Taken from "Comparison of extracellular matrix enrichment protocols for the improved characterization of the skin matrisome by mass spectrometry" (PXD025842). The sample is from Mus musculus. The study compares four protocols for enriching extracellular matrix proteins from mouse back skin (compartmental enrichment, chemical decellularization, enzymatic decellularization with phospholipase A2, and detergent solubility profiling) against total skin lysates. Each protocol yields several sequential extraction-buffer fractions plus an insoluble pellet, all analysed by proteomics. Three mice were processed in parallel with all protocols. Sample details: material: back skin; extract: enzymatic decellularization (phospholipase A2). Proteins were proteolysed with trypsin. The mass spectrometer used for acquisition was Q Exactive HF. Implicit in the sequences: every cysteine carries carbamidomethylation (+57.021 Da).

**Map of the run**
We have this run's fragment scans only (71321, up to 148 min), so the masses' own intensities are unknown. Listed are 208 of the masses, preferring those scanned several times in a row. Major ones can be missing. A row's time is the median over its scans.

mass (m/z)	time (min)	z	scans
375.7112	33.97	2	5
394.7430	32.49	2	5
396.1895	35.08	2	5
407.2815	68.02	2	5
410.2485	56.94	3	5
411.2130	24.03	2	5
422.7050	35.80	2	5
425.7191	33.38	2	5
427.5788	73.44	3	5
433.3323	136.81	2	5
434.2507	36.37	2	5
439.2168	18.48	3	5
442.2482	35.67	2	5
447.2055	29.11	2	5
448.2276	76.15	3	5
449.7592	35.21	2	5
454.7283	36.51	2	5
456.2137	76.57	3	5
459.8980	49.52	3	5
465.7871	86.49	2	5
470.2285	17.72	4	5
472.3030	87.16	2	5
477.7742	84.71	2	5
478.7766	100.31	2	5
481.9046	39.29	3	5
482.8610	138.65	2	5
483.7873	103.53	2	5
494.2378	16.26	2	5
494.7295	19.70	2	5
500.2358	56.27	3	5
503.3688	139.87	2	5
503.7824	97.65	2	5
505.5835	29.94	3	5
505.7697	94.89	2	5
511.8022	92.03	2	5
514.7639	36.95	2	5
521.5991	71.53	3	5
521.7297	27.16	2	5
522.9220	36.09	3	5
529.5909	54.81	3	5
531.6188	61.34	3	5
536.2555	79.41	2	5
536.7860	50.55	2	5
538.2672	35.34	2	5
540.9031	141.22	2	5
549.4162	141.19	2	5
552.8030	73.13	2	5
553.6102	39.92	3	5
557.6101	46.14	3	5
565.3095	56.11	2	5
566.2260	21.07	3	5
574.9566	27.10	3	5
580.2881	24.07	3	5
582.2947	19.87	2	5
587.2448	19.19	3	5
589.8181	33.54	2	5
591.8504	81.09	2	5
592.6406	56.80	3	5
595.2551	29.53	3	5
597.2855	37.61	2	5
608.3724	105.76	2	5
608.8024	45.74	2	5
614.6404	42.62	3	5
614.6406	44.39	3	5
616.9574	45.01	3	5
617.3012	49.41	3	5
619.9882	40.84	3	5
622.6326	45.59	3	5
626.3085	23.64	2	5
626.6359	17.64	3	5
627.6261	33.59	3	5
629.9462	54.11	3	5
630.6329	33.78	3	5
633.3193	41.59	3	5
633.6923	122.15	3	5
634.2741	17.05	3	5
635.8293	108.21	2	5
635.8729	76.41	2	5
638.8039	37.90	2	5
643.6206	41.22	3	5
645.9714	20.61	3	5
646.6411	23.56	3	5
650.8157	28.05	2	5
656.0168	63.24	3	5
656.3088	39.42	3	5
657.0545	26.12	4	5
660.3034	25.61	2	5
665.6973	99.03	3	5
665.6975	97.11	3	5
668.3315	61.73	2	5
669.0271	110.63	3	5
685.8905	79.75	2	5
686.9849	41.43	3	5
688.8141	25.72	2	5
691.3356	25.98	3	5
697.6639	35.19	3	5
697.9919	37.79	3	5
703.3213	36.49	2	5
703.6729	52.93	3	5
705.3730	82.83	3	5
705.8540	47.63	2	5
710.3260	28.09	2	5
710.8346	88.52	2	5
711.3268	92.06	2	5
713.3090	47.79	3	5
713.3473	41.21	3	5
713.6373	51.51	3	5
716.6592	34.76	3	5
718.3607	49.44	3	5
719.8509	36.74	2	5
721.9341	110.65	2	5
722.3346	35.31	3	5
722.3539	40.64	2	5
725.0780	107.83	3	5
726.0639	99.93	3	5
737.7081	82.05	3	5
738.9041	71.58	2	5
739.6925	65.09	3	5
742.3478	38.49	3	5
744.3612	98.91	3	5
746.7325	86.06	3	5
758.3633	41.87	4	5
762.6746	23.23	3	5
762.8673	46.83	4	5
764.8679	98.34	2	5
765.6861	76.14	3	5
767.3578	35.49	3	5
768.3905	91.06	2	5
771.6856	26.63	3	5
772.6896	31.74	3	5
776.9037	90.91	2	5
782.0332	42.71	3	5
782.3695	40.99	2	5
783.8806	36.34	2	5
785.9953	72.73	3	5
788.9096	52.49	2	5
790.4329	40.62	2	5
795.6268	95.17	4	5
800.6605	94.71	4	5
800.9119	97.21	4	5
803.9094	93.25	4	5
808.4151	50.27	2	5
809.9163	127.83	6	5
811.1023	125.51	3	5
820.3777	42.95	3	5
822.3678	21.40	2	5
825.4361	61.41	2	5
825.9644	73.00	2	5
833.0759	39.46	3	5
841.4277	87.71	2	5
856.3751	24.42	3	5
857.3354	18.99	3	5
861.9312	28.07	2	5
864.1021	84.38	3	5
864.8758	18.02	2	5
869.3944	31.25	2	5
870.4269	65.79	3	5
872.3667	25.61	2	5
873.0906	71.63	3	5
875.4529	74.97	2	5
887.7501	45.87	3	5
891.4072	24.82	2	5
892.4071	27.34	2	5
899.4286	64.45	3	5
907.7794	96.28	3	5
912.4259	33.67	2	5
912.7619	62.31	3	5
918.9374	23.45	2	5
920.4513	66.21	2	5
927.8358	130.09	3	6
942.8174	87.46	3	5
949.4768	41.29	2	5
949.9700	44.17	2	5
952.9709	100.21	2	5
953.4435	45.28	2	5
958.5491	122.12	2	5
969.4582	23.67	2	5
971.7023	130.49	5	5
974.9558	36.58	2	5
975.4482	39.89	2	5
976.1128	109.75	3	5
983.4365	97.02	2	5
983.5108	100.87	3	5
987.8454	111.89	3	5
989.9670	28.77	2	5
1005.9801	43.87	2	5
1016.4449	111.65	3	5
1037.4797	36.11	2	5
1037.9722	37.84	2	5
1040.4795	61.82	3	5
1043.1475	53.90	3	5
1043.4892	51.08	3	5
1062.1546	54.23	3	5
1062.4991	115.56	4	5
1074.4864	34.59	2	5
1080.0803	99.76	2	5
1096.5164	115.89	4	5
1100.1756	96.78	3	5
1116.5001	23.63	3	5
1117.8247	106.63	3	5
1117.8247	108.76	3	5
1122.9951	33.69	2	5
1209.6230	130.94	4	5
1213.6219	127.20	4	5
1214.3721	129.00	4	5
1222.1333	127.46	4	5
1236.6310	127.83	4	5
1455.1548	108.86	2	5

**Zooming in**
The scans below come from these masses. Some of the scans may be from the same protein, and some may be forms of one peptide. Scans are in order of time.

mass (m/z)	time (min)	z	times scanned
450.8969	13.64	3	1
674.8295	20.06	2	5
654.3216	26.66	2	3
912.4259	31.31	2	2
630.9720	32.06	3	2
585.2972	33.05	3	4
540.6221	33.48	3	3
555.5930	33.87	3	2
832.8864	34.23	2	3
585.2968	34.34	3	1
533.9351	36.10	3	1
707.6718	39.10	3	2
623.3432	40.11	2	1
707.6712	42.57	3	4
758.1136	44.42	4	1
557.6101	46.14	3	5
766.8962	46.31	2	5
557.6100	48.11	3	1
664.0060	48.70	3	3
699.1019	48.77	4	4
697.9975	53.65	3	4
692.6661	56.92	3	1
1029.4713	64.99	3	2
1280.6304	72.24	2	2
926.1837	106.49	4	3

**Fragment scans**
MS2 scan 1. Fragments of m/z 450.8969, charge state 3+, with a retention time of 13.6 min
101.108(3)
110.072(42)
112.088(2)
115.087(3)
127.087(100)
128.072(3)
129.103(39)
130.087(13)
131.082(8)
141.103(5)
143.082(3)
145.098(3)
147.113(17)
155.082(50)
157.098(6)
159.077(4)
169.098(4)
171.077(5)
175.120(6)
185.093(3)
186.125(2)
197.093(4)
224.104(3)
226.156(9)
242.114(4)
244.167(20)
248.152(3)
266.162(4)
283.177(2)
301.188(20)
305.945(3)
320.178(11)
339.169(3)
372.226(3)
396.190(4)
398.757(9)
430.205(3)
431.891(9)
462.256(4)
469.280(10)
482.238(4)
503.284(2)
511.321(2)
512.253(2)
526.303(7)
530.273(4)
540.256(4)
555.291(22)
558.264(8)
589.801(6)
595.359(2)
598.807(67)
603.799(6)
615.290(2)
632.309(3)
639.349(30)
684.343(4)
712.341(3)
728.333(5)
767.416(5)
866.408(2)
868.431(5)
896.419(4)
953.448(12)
Sequences that fit: {"GPSGERGAP[Oxidation]GPAGPK": "90%"}
Ions assigned: Imm-K = 101.108, Imm-R-NH3 = 112.088, a2 = 127.087, y1-H2O = 129.103, y1-NH3 = 130.087, internal PA-CO = 141.103, internal P[Oxidation]G-CO = 143.082, y1 = 147.113, b2 = 155.082, internal PS-CO = 157.098, internal PA = 169.098, internal P[Oxidation]G = 171.077, internal PS = 185.093, b3-H2O = 224.104, y2-H2O = 226.156, b3 = 242.114, y2 = 244.167, y3-H2O = 283.177, y3 = 301.188, y7++ = 320.178, internal AP[Oxidation]GP = 339.169, y4 = 372.226, internal P[Oxidation]GPAG = 396.190, internal SGER = 430.205, y14+++ = 431.891, y10++ = 462.256, y5 = 469.280, y6 = 526.303, y12++ = 555.291, y13-H2O++ = 589.801, y13++ = 598.807, y7 = 639.349, a8 = 684.343, b8 = 712.341, y9 = 767.416

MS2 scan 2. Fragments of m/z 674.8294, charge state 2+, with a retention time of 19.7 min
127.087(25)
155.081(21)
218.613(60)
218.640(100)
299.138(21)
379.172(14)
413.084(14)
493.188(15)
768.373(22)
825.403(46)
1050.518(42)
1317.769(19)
Sequences that fit: {"GPSGPQGP[Oxidation]SGPP[Oxidation]GPK": "10%", "GPSGPQGPSGP[Oxidation]P[Oxidation]GPK": "10%", "GPSGPQGPSGPP[Oxidation]GP[Oxidation]K": "10%"}
Too few site-determining ions to place the modification firmly.
Ions assigned for the leading candidate: a2 = 127.087, b2 = 155.081, b4 = 299.138, y8 = 768.373, y9 = 825.403, y11 = 1050.518

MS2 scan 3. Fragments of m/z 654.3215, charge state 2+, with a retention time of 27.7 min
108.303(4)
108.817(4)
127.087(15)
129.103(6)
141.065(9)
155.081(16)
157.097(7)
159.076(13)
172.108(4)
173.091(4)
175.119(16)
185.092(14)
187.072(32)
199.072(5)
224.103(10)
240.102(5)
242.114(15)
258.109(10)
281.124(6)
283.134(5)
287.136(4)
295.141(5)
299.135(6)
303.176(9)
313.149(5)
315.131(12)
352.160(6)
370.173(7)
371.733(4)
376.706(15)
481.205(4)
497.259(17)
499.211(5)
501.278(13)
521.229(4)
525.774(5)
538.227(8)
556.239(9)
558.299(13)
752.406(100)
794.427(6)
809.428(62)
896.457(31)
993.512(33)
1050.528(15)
Sequences that fit: {"GEAGPSGPPGPTGAR": "99%"}
Ions assigned: internal GP-CO = 127.087, internal GP = 155.081, internal PS-CO = 157.097, a2 = 159.076, y1 = 175.119, internal PS = 185.092, b2 = 187.072, internal GPS-H2O = 224.103, b3-H2O = 240.102, internal GPS = 242.114, b3 = 258.109, a4 = 287.136, internal GPSG = 299.135, y3 = 303.176, internal AGPS = 313.149, b4 = 315.131, y8++ = 376.706, b6-H2O = 481.205, y11++ = 497.259, b6 = 499.211, y5 = 501.278, y12++ = 525.774, b7-H2O = 538.227, b7 = 556.239, y6 = 558.299, y8 = 752.406, y9 = 809.428, y10 = 896.457, y11 = 993.512, y12 = 1050.528

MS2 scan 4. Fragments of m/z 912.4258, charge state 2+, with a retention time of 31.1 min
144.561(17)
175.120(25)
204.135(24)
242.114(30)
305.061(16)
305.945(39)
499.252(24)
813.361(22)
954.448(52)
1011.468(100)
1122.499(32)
Sequences that fit: {"GEP[Oxidation]GATGVQGPP[Oxidation]GPAGEEGK": "35%"}
Ions assigned: y2 = 204.135, internal P[Oxidation]GA = 242.114, internal P[Oxidation]GATGV = 499.252, b9 = 813.361, y10 = 954.448, y11 = 1011.468, y12-NH3 = 1122.499

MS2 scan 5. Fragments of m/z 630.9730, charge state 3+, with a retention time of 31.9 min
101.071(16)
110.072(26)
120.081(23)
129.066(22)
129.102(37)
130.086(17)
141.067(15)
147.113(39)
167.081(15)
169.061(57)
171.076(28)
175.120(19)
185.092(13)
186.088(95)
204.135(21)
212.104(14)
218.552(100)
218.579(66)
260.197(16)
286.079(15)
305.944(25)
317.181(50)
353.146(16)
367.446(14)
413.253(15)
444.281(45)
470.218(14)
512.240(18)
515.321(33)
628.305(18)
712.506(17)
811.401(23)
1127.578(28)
Sequences that fit: {"GQAGVM[Oxidation]GFP[Oxidation]GPKGTAGEP[Oxidation]GK": "30%"}
Ions assigned: Imm-Q = 101.071, Imm-F = 120.081, y1-H2O = 129.102, y1-NH3 = 130.086, y1 = 147.113, b2-NH3 = 169.061, b2 = 186.088, y2 = 204.135, y3 = 317.181, y12 = 1127.578

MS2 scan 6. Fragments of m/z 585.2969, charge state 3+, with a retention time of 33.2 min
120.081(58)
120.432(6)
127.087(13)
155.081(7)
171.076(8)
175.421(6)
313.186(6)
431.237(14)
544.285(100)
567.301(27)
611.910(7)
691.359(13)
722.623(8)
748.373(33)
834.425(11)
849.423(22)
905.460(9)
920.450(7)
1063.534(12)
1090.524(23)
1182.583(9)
Sequences that fit: {"GPRGAAGPP[Oxidation]GATGFP[Oxidation]GAAGR": "40%"}
Ions assigned: Imm-F = 120.081, a2 = 127.087, b2 = 155.081, internal P[Oxidation]G = 171.076, y5 = 431.237, y6 = 544.285, b7 = 567.301, y7 = 691.359, y8 = 748.373, b10 = 834.425, y9 = 849.423, b11 = 905.460, y10 = 920.450, b13 = 1063.534, y12 = 1090.524

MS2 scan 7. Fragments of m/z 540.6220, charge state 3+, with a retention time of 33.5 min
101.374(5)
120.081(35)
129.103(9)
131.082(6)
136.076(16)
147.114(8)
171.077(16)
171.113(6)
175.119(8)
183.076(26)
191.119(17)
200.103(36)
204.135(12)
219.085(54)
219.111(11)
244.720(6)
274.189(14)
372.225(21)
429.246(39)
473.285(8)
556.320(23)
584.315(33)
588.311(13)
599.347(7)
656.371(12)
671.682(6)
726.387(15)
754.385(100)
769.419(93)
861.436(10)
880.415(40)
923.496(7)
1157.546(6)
Sequences that fit: {"AGERGLP[Oxidation]GPP[Oxidation]GAVGPAGK": "90%"}
Ions assigned: y1-H2O = 129.103, y1 = 147.114, internal P[Oxidation]G = 171.077, internal GL = 171.113, y2 = 204.135, y4 = 372.225, y5 = 429.246, a6 = 556.320, b6 = 584.315, y7 = 599.347, y8 = 656.371, a8 = 726.387, b8 = 754.385, y9 = 769.419, y11 = 923.496

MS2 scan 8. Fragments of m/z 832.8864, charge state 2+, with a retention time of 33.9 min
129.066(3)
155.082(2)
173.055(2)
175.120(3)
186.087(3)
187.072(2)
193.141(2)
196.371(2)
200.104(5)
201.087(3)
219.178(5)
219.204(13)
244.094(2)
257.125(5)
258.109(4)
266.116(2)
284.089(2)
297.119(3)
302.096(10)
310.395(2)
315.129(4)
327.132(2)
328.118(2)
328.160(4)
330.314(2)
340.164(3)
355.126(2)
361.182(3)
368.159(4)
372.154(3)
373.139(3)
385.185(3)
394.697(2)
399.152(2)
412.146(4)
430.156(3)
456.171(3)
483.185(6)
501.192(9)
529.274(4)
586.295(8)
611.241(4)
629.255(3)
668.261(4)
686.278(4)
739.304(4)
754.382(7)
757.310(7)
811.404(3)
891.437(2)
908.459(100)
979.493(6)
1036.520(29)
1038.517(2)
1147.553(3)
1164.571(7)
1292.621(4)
Sequences that fit: {"DGEAGAQGAPGPAGPAGER": "99%"}
Ions assigned: internal AG = 129.066, internal PG = 155.082, b2 = 173.055, y1 = 175.120, internal QG = 186.087, internal GE = 187.072, internal AQ = 200.104, internal EA = 201.087, internal GAQ = 257.125, internal GEA = 258.109, b3-H2O = 284.089, b3 = 302.096, internal GEAG = 315.129, internal AGAQ = 328.160, b4-H2O = 355.126, y3 = 361.182, b4 = 373.139, b5-H2O = 412.146, b5 = 430.156, b6-H2O = 483.185, b6 = 501.192, y5 = 529.274, y6 = 586.295, b7-H2O = 611.241, b7 = 629.255, b8-H2O = 668.261, b8 = 686.278, b9-H2O = 739.304, y8 = 754.382, b9 = 757.310, y9 = 811.404, y10-NH3 = 891.437, y10 = 908.459, y11 = 979.493, y12 = 1036.520, y13-NH3 = 1147.553, y13 = 1164.571, y15 = 1292.621

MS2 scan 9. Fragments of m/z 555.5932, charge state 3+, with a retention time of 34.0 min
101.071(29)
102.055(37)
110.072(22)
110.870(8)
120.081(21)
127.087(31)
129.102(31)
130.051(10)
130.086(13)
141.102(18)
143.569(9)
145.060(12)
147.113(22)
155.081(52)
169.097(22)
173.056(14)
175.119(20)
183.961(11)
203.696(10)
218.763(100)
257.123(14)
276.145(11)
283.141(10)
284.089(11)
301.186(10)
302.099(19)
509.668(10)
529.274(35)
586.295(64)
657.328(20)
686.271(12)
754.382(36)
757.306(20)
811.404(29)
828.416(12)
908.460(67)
The same neutral mass as scan 8, at another charge and at about the same time. Recurring here: that scan's b8, b9, y1, y5, y6, y8, y9 and y10.
Sequences that fit: {"DGEAGAQGAPGPAGPAGER": "99%"}
Ions assigned: Imm-Q = 101.071, Imm-E = 102.055, internal PG-CO = 127.087, internal AP-CO = 141.102, a2 = 145.060, internal PG = 155.081, internal AP = 169.097, b2 = 173.056, y1 = 175.119, internal GAQ = 257.123, internal GAPG = 283.141, b3-H2O = 284.089, b3 = 302.099, y5 = 529.274, y6 = 586.295, y7 = 657.328, b8 = 686.271, y8 = 754.382, b9 = 757.306, y9 = 811.404, y10 = 908.460

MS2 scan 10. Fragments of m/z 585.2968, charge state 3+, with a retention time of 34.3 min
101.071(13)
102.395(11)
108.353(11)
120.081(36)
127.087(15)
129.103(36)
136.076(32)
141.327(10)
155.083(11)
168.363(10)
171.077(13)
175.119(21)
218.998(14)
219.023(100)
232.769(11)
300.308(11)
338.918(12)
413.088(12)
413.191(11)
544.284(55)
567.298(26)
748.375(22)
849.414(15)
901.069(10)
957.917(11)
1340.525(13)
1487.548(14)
Sequences that fit: {"GPRGAAGPP[Oxidation]GATGFP[Oxidation]GAAGR": "35%"}
Ions assigned: Imm-F = 120.081, a2 = 127.087, b2 = 155.083, y1 = 175.119, y6 = 544.284, b7 = 567.298, y8 = 748.375, y9 = 849.414

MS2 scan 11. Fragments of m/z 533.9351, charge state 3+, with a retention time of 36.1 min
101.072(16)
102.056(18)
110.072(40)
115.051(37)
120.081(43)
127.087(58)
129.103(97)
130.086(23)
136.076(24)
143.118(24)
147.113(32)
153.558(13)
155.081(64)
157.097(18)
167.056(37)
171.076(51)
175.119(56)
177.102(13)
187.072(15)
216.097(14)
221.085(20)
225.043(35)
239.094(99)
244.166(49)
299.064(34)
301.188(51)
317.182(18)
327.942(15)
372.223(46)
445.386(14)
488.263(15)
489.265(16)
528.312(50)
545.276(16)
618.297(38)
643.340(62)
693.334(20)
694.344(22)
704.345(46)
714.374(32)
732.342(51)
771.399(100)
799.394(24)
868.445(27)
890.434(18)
Sequences that fit: {"GGP[Oxidation]GSRGFPGADGVAGPK": "65%"}
Ions assigned: b2 = 115.051, Imm-F = 120.081, y1-H2O = 129.103, y1-NH3 = 130.086, y1 = 147.113, y2 = 244.166, y3 = 301.188, y4 = 372.223, y6 = 528.312, internal P[Oxidation]GSRGF = 618.297, y7 = 643.340, a8 = 704.345, y8 = 714.374, b8 = 732.342, y9 = 771.399, y10 = 868.445

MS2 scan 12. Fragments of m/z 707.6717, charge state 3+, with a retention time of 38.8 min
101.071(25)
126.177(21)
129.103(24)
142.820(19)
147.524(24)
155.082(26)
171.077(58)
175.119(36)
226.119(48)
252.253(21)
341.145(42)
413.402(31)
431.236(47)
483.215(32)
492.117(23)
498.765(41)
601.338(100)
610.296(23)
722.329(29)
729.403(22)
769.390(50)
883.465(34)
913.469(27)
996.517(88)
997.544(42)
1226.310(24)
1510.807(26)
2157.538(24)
Sequences that fit: {"GSP[Oxidation]GADGPAGSPGTP[Oxidation]GPQGIAGQR": "15%", "GSPGADGPAGSP[Oxidation]GTP[Oxidation]GPQGIAGQR": "15%"}
Too few site-determining ions to place the modification firmly.
Ions assigned for the leading candidate: Imm-Q = 101.071, y1 = 175.119, internal GPA = 226.119, internal ADGP = 341.145, y4 = 431.236, y10++ = 498.765, y6 = 601.338, y7 = 729.403, y9 = 883.465, y10 = 996.517

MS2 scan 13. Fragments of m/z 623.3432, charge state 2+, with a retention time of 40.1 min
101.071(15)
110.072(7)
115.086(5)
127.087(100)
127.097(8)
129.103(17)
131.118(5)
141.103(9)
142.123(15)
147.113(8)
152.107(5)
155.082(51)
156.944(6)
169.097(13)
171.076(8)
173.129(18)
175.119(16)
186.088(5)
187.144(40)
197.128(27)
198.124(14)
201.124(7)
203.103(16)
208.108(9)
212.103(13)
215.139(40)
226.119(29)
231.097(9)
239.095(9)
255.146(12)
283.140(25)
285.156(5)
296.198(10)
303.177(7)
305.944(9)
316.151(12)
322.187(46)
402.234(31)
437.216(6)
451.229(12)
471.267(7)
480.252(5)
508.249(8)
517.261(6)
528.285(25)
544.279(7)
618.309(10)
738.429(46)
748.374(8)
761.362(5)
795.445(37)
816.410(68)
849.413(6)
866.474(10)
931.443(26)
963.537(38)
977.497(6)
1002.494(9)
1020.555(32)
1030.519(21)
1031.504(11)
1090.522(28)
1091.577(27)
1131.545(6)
Sequences that fit: {"GPAGPAGPIGPAGAR": "90%"}
Ions assigned: a2 = 127.087, internal PA-CO = 141.103, b2 = 155.082, internal PA = 169.097, y1 = 175.119, a3 = 198.124, b3-H2O = 208.108, b3 = 226.119, a4 = 255.146, b4 = 283.140, y3 = 303.177, b6 = 451.229, y5 = 471.267, b7 = 508.249, y6 = 528.285, y8 = 738.429, y9 = 795.445, y10 = 866.474, y11 = 963.537, y12 = 1020.555

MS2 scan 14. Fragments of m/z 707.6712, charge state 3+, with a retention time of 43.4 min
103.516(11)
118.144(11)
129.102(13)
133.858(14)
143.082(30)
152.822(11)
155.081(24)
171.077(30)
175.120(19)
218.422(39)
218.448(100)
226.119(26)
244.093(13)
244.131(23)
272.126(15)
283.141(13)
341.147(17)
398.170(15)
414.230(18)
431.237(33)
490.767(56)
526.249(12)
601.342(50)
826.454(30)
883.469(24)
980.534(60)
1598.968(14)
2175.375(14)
Sequences that fit: {"GSP[Oxidation]GADGPAGSP[Oxidation]GTPGPQGIAGQR": "35%"}
Ions assigned: y1 = 175.120, internal GPA = 226.119, internal GAD = 244.093, internal P[Oxidation]GT = 272.126, internal GPQ = 283.141, internal ADGP = 341.147, y4 = 431.237, y10++ = 490.767, y6 = 601.342, y8 = 826.454, y9 = 883.469, y10 = 980.534

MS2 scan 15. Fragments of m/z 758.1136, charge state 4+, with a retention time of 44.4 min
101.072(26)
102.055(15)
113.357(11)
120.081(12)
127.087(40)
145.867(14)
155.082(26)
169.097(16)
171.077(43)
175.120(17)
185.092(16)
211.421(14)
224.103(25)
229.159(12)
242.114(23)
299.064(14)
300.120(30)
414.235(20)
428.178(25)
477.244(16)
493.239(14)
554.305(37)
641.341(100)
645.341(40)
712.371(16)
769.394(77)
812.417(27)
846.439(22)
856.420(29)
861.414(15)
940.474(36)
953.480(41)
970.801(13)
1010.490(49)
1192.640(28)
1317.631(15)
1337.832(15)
Sequences that fit: {"GHRGFSGLQGPPGSP[Oxidation]GSP[Oxidation]GEQGPSGASGPAGPR": "15%", "GHRGFSGLQGPP[Oxidation]GSPGSP[Oxidation]GEQGPSGASGPAGPR": "10%", "GHRGFSGLQGPP[Oxidation]GSP[Oxidation]GSPGEQGPSGASGPAGPR": "10%"}
Too few site-determining ions to place the modification firmly.
Ions assigned for the leading candidate: Imm-Q = 101.072, Imm-E = 102.055, Imm-F = 120.081, internal GP-CO = 127.087, internal GP = 155.082, internal PA = 169.097, internal P[Oxidation]G = 171.077, y1 = 175.120, internal PS = 185.092, internal PGS-H2O = 224.103, internal PGS = 242.114, internal P[Oxidation]GE = 300.120, internal P[Oxidation]GEQ = 428.178, y11++ = 477.244, y6 = 554.305, y7 = 641.341, y8 = 712.371, y9 = 769.394, b8 = 812.417, y10 = 856.420, b9 = 940.474, y11 = 953.480, y12 = 1010.490, b14-H2O = 1317.631

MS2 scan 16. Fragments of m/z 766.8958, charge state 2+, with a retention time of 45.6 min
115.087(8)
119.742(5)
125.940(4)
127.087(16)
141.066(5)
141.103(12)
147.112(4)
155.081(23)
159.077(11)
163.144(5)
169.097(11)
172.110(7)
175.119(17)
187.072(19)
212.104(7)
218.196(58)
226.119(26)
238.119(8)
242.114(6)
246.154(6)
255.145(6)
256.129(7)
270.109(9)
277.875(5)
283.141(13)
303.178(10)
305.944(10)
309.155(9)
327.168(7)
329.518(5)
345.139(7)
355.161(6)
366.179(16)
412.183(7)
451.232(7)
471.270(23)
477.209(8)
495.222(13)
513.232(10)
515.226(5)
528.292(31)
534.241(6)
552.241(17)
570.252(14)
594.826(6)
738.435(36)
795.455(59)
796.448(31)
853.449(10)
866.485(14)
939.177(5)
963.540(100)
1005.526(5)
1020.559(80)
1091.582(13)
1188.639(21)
Compared with scan 13, the neutral mass is about 287.11 Da heavier. Recurring here: that scan's y3, y5, y6, y8, y9, y10, y11 and y12. Moved by the same mass: that scan's b3 to 513.232 (b6 here), b4 to 570.252 (b7 here).
Sequences that fit: {"GETGPAGPAGPIGPAGAR": "99%"}
Ions assigned: internal GP-CO = 127.087, internal PA-CO = 141.103, internal GP = 155.081, a2 = 159.077, internal PA = 169.097, y1 = 175.119, b2 = 187.072, internal GPA = 226.119, internal TGP-H2O = 238.119, y2 = 246.154, internal TGP = 256.129, b3-H2O = 270.109, internal GPAG = 283.141, y3 = 303.178, internal TGPA = 327.168, b4 = 345.139, internal PAGPAG = 451.232, y5 = 471.270, b6-H2O = 495.222, b6 = 513.232, y6 = 528.292, b7-H2O = 552.241, b7 = 570.252, y14++ = 594.826, y8 = 738.435, y9 = 795.455, y10 = 866.485, y11 = 963.540, y12 = 1020.559, y13 = 1091.582, y14 = 1188.639

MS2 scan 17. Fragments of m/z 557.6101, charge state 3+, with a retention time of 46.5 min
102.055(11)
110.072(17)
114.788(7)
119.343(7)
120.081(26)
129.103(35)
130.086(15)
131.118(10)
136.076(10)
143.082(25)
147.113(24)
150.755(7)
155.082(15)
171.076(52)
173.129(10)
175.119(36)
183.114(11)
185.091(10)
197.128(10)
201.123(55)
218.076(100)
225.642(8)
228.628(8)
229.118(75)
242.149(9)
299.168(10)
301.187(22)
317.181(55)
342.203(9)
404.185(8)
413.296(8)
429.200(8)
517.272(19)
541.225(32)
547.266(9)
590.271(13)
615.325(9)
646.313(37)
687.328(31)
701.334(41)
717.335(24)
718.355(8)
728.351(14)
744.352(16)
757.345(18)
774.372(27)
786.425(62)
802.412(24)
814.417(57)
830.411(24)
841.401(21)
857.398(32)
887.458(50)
Sequences that fit: {"GERGFPGLP[Oxidation]GPSGEP[Oxidation]GK": "75%"}
Ions assigned: Imm-E = 102.055, Imm-F = 120.081, y1-H2O = 129.103, y1-NH3 = 130.086, y1 = 147.113, y3-H2O = 299.168, y3 = 317.181, y9++ = 429.200, internal P[Oxidation]GPSGE = 541.225, b5 = 547.266, y6 = 590.271, y7 = 687.328, b7 = 701.334, y8 = 744.352, a8 = 786.425, b8 = 814.417, y9 = 857.398

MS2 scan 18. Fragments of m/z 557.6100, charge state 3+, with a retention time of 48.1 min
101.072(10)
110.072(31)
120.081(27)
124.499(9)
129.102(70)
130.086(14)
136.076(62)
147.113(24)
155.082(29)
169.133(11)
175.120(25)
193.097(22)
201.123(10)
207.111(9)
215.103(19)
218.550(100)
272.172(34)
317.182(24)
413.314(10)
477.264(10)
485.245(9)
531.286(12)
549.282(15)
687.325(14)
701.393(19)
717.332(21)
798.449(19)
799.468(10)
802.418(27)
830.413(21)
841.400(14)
Sequences that fit: {"GERGFP[Oxidation]GLPGPSGEP[Oxidation]GK": "35%"}
Ions assigned: Imm-F = 120.081, y1-H2O = 129.102, y1-NH3 = 130.086, y1 = 147.113, y4-NH3++ = 215.103, y3 = 317.182, y7 = 687.325, b7 = 717.332, a8 = 802.418, b8 = 830.413, y9 = 841.400

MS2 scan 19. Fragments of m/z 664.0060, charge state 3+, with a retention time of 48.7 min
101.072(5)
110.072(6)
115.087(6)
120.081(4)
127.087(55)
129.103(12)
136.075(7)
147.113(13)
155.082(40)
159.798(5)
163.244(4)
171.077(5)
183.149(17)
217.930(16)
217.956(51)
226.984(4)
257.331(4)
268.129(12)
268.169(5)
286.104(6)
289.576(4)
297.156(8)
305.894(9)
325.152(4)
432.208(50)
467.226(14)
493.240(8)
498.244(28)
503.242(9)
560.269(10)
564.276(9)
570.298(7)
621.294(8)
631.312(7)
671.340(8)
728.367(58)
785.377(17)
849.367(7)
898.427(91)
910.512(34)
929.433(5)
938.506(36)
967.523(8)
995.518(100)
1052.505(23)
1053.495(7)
Sequences that fit: {"DGARGLTGPIGPP[Oxidation]GPAGAP[Oxidation]GDK": "75%"}
Ions assigned: internal GP-CO = 127.087, y1-H2O = 129.103, y1 = 147.113, internal GP = 155.082, internal P[Oxidation]G = 171.077, internal GPP[Oxidation] = 268.129, internal P[Oxidation]GD = 286.104, internal PAGA = 297.156, internal GPP[Oxidation]G = 325.152, y4 = 432.208, internal P[Oxidation]GPAGA = 467.226, internal PP[Oxidation]GPAG = 493.240, y11++ = 498.244, y5 = 503.242, y6 = 560.269, b6 = 570.298, y7 = 631.312, b7 = 671.340, b8 = 728.367, y9 = 785.377, y10 = 898.427, a10 = 910.512, b10 = 938.506, b11 = 995.518, y12 = 1052.505

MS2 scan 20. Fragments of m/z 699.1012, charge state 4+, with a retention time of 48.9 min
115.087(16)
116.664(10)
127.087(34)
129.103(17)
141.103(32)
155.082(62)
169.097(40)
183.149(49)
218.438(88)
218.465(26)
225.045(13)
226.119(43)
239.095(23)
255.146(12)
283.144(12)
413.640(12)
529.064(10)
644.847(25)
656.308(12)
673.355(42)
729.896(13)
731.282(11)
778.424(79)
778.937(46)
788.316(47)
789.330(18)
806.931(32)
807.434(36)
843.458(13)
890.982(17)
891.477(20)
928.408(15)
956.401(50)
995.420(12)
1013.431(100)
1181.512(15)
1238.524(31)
Sequences that fit: {"N[Deamidated]GDRGETGPAGPAGPIGPAGARGPAGPQGPR": "85%"}
Ions assigned: internal GP-CO = 127.087, internal PA-CO = 141.103, internal GP = 155.082, internal PA = 169.097, internal PQ = 226.119, y2-NH3 = 255.146, y14++ = 644.847, y15++ = 673.355, y16++ = 729.896, b7 = 731.282, y17++ = 778.424, b8 = 788.316, y18++ = 806.931, y18++ iso1 = 807.434, y20++ = 890.982, y20++ iso1 = 891.477, a10 = 928.408, b10 = 956.401, b11-H2O = 995.420, b11 = 1013.431, b13 = 1181.512, b14 = 1238.524

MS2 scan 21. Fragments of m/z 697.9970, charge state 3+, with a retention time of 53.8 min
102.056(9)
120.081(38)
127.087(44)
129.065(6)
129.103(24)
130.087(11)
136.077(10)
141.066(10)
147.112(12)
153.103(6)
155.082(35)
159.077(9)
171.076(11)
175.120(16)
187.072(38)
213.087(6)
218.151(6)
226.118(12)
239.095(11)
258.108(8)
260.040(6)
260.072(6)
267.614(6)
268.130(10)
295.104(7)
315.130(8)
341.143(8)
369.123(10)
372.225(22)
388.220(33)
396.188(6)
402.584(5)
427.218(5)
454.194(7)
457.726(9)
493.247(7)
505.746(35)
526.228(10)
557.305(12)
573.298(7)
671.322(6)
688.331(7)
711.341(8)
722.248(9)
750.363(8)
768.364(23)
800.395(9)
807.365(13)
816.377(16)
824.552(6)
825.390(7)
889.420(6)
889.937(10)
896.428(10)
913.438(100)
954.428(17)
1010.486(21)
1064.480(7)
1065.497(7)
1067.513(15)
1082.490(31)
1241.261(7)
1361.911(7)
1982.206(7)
Sequences that fit: {"GEAGPP[Oxidation]GPAGFAGPPGADGQP[Oxidation]GAK": "60%", "GEAGPP[Oxidation]GPAGFAGPP[Oxidation]GADGQPGAK": "5%"}
Too few site-determining ions to place the modification firmly.
Ions assigned for the leading candidate: Imm-E = 102.056, Imm-F = 120.081, internal GP-CO = 127.087, internal AG = 129.065, y1-H2O = 129.103, y1-NH3 = 130.087, y1 = 147.112, internal GP = 155.082, a2 = 159.077, internal P[Oxidation]G = 171.076, b2 = 187.072, y2 = 218.151, internal AGP = 226.118, b3 = 258.108, internal GPP[Oxidation] = 268.130, b4 = 315.130, internal PGAD = 341.143, y4 = 388.220, internal P[Oxidation]GPAG = 396.188, y11++ = 505.746, internal PGADGQ = 526.228, y6 = 573.298, y7 = 688.331, b10 = 807.365, y9 = 816.377, y20++ = 889.420, y10 = 913.438, b11 = 954.428, y11 = 1010.486, b13-H2O = 1064.480, y12 = 1067.513, b13 = 1082.490

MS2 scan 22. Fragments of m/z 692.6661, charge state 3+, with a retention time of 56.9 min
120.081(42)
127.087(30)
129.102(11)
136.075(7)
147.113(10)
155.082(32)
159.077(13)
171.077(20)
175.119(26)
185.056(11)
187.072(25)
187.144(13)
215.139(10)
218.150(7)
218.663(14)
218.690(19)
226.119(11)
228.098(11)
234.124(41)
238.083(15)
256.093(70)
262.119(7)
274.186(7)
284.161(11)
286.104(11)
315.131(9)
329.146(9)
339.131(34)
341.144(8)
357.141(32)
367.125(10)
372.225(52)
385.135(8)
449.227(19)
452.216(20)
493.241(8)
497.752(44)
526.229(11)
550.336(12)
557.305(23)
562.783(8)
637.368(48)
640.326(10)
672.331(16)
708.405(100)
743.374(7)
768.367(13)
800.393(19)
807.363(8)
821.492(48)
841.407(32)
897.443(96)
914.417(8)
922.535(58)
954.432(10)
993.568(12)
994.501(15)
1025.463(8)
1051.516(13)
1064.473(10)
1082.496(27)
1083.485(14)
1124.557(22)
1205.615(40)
Sequences that fit: {"GEAGPP[Oxidation]GPAGFAGPPGADGQPGAK": "65%"}
Ions assigned: Imm-F = 120.081, y1-H2O = 129.102, y1 = 147.113, a2 = 159.077, b2 = 187.072, y2 = 218.150, internal AGP = 226.119, b4 = 315.131, internal PGAD = 341.144, y4 = 372.225, y10++ = 449.227, internal PP[Oxidation]GPAG = 493.241, y11++ = 497.752, internal PGADGQ = 526.229, y6 = 557.305, y7 = 672.331, y8 = 743.374, y9 = 800.393, b10 = 807.363, y10 = 897.443, b11 = 954.432, y11 = 994.501, b12 = 1025.463, y12 = 1051.516, b13-H2O = 1064.473, b13 = 1082.496

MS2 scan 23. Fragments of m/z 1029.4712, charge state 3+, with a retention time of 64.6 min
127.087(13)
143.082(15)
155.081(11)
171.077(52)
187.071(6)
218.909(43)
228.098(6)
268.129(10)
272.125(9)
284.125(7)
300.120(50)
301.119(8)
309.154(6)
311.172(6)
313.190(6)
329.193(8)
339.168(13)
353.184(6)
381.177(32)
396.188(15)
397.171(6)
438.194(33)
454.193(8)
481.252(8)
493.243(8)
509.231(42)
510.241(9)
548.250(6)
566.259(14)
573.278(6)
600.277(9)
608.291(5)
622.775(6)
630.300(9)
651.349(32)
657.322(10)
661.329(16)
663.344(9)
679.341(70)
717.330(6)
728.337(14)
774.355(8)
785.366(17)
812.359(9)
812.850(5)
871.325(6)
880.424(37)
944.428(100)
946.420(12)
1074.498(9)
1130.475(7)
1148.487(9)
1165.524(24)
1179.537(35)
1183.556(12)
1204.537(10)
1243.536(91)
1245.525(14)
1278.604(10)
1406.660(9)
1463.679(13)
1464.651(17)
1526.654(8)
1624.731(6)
Sequences that fit: {"GLP[Oxidation]GPP[Oxidation]GAP[Oxidation]GPQGFQGPPGEP[Oxidation]GEP[Oxidation]GGSGPM[Oxidation]GPR": "35%"}
Ions assigned: internal P[Oxidation]GG = 228.098, internal P[Oxidation]GP = 268.129, internal PGE = 284.125, internal GEP[Oxidation] = 300.120, internal GPPG = 309.154, y3 = 329.193, internal PP[Oxidation]GA = 339.168, internal P[Oxidation]GPP[Oxidation] = 381.177, internal P[Oxidation]GPQ = 396.188, internal PGEP[Oxidation] = 397.171, internal PGEP[Oxidation]G = 454.193, internal P[Oxidation]GPP[Oxidation]GA = 509.231, y5 = 573.278, internal P[Oxidation]GPQGF = 600.277, y6 = 630.300, a8 = 651.349, b8-H2O = 661.329, b8 = 679.341, y7 = 717.330, y8 = 774.355, y17++ = 812.359, y10-CH4SO = 880.424, y10 = 944.428, y12 = 1130.475, y13-CH4SO = 1179.537, y25++ = 1204.537, y13 = 1243.536, b14 = 1278.604, b15 = 1406.660, b16 = 1463.679, y16 = 1526.654

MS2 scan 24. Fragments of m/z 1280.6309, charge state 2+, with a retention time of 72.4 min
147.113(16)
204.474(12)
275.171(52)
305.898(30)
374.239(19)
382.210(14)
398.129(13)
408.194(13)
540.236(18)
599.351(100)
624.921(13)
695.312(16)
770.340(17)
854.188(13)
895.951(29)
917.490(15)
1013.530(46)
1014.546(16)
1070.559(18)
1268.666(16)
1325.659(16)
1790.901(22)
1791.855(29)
Sequences that fit: {"GNDGAVGAAGPP[Oxidation]GPTGPTGPP[Oxidation]GFPGAVGAK": "35%"}
Ions assigned: y1 = 147.113, y3 = 275.171, y4 = 374.239, internal PGAVG = 382.210, b5-NH3 = 398.129, y7 = 599.351, b9-H2O = 695.312, b10 = 770.340, y20++ = 895.951, y11 = 1013.530, y12 = 1070.559, y14 = 1268.666, y15 = 1325.659, y20 = 1790.901

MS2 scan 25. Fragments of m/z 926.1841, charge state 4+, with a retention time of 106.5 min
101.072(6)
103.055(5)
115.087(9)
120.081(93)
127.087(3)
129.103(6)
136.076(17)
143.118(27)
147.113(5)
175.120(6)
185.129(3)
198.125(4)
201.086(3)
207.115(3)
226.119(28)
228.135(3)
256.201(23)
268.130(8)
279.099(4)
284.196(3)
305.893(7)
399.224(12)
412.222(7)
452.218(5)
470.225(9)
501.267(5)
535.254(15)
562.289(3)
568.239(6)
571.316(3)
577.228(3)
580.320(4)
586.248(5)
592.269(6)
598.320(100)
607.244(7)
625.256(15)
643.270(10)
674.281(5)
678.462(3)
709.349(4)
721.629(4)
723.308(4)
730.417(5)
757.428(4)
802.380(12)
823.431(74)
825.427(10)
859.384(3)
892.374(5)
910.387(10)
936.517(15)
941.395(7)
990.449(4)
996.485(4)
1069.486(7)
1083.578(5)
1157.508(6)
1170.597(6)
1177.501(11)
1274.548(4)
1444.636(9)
Sequences that fit: {"TGDSGPAGP[Oxidation]PGP[Oxidation]PGPP[Oxidation]GPP[Oxidation]GPPSGGYDFSFLPQPPQEK": "10%", "TGDSGPAGP[Oxidation]PGPP[Oxidation]GPP[Oxidation]GP[Oxidation]PGPPSGGYDFSFLPQPPQEK": "10%", "TGDSGPAGPP[Oxidation]GP[Oxidation]PGPP[Oxidation]GP[Oxidation]PGPPSGGYDFSFLPQPPQEK": "10%"}
Too few site-determining ions to place the modification firmly.
Ions assigned for the leading candidate: Imm-Q = 101.072, Imm-F = 120.081, y1-H2O = 129.103, Imm-Y = 136.076, y1 = 147.113, internal PQ-CO = 198.125, internal PQ = 226.119, internal GP[Oxidation]P = 268.130, internal YD = 279.099, y7++ = 412.222, y4 = 501.267, internal P[Oxidation]PGP[Oxidation]PG = 535.254, b7-H2O = 568.239, internal PSGGYD = 577.228, b7 = 586.248, y5 = 598.320, b8-H2O = 625.256, b8 = 643.270, y6-NH3 = 709.349, y7 = 823.431, b11-H2O = 892.374, b11 = 910.387, y8 = 936.517, y9 = 1083.578, b14 = 1177.501, b17 = 1444.636

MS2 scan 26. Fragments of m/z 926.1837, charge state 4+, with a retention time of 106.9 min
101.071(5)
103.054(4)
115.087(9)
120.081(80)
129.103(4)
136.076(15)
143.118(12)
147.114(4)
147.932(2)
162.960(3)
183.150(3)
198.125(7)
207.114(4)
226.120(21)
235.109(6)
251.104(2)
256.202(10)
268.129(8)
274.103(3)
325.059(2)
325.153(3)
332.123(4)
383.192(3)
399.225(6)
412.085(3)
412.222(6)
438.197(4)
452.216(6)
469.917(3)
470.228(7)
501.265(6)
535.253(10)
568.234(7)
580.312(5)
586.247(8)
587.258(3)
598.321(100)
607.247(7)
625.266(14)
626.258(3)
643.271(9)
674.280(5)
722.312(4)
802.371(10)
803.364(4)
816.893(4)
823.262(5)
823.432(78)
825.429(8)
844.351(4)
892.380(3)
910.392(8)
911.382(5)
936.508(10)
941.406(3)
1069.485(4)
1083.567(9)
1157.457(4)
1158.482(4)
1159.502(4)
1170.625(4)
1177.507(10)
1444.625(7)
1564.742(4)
Sequences that fit: none found

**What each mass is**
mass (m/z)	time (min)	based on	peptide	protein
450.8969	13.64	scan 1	GPSGERGAP[Oxidation]GPAGPK	Col1a1
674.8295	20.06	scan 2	GPSGPQGP[Oxidation]SGPP[Oxidation]GPK (only a guess)	Col1a1, if the peptide is right
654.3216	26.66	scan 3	GEAGPSGPPGPTGAR	Col1a1
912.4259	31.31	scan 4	GEP[Oxidation]GATGVQGPP[Oxidation]GPAGEEGK (only a guess)	Col1a1, if the peptide is right
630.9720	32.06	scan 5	GQAGVM[Oxidation]GFP[Oxidation]GPKGTAGEP[Oxidation]GK (only a guess)	Col1a1, if the peptide is right
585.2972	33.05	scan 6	GPRGAAGPP[Oxidation]GATGFP[Oxidation]GAAGR (only a guess)	Col1a1, if the peptide is right
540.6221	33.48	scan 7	AGERGLP[Oxidation]GPP[Oxidation]GAVGPAGK	Col1a1
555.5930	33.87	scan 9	DGEAGAQGAPGPAGPAGER	Col1a1
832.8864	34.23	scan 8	DGEAGAQGAPGPAGPAGER	Col1a1
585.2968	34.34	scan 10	GPRGAAGPP[Oxidation]GATGFP[Oxidation]GAAGR (only a guess)	Col1a1, if the peptide is right
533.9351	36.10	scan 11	GGP[Oxidation]GSRGFPGADGVAGPK (uncertain)	Col1a1, if the peptide is right
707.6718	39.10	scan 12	GSP[Oxidation]GADGPAGSPGTP[Oxidation]GPQGIAGQR (only a guess)	Col1a1, if the peptide is right
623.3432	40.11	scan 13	GPAGPAGPIGPAGAR	Col1a1
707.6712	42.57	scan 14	GSP[Oxidation]GADGPAGSP[Oxidation]GTPGPQGIAGQR (only a guess)	Col1a1, if the peptide is right
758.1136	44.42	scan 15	GHRGFSGLQGPPGSP[Oxidation]GSP[Oxidation]GEQGPSGASGPAGPR (only a guess)	Col1a1, if the peptide is right
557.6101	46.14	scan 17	GERGFPGLP[Oxidation]GPSGEP[Oxidation]GK (uncertain)	Col1a1 (or a close relative), if the peptide is right
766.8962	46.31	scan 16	GETGPAGPAGPIGPAGAR	Col1a1
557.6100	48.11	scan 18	GERGFP[Oxidation]GLPGPSGEP[Oxidation]GK (only a guess)	Col1a1 (or a close relative), if the peptide is right
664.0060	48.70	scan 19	DGARGLTGPIGPP[Oxidation]GPAGAP[Oxidation]GDK (uncertain)	Col1a1, if the peptide is right
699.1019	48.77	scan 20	N[Deamidated]GDRGETGPAGPAGPIGPAGARGPAGPQGPR	Col1a1
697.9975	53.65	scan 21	GEAGPP[Oxidation]GPAGFAGPPGADGQP[Oxidation]GAK (uncertain)	Col1a1, if the peptide is right
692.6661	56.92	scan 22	GEAGPP[Oxidation]GPAGFAGPPGADGQPGAK (uncertain)	Col1a1, if the peptide is right
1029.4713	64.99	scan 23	GLP[Oxidation]GPP[Oxidation]GAP[Oxidation]GPQGFQGPPGEP[Oxidation]GEP[Oxidation]GGSGPM[Oxidation]GPR (only a guess)	Col1a1, if the peptide is right
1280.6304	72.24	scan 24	GNDGAVGAAGPP[Oxidation]GPTGPTGPP[Oxidation]GFPGAVGAK (only a guess)	Col1a1, if the peptide is right
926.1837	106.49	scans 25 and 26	TGDSGPAGP[Oxidation]PGP[Oxidation]PGPP[Oxidation]GPP[Oxidation]GPPSGGYDFSFLPQPPQEK (only a guess)	Col1a1, if the peptide is right

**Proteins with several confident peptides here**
- Scans 1, 3, 7, 8, 9, 13, 16 and 20: 7 peptides of Collagen alpha-1(I) chain (Col1a1, P11087). These scans cover residues 495-509, 584-620, 771-785 and 1052-1082 of its 1453 residues. Scans 2, 4, 5, 6, 10, 11, 12, 14, 15, 17, 18, 19, 21, 22, 23, 24 and 25 may belong here too.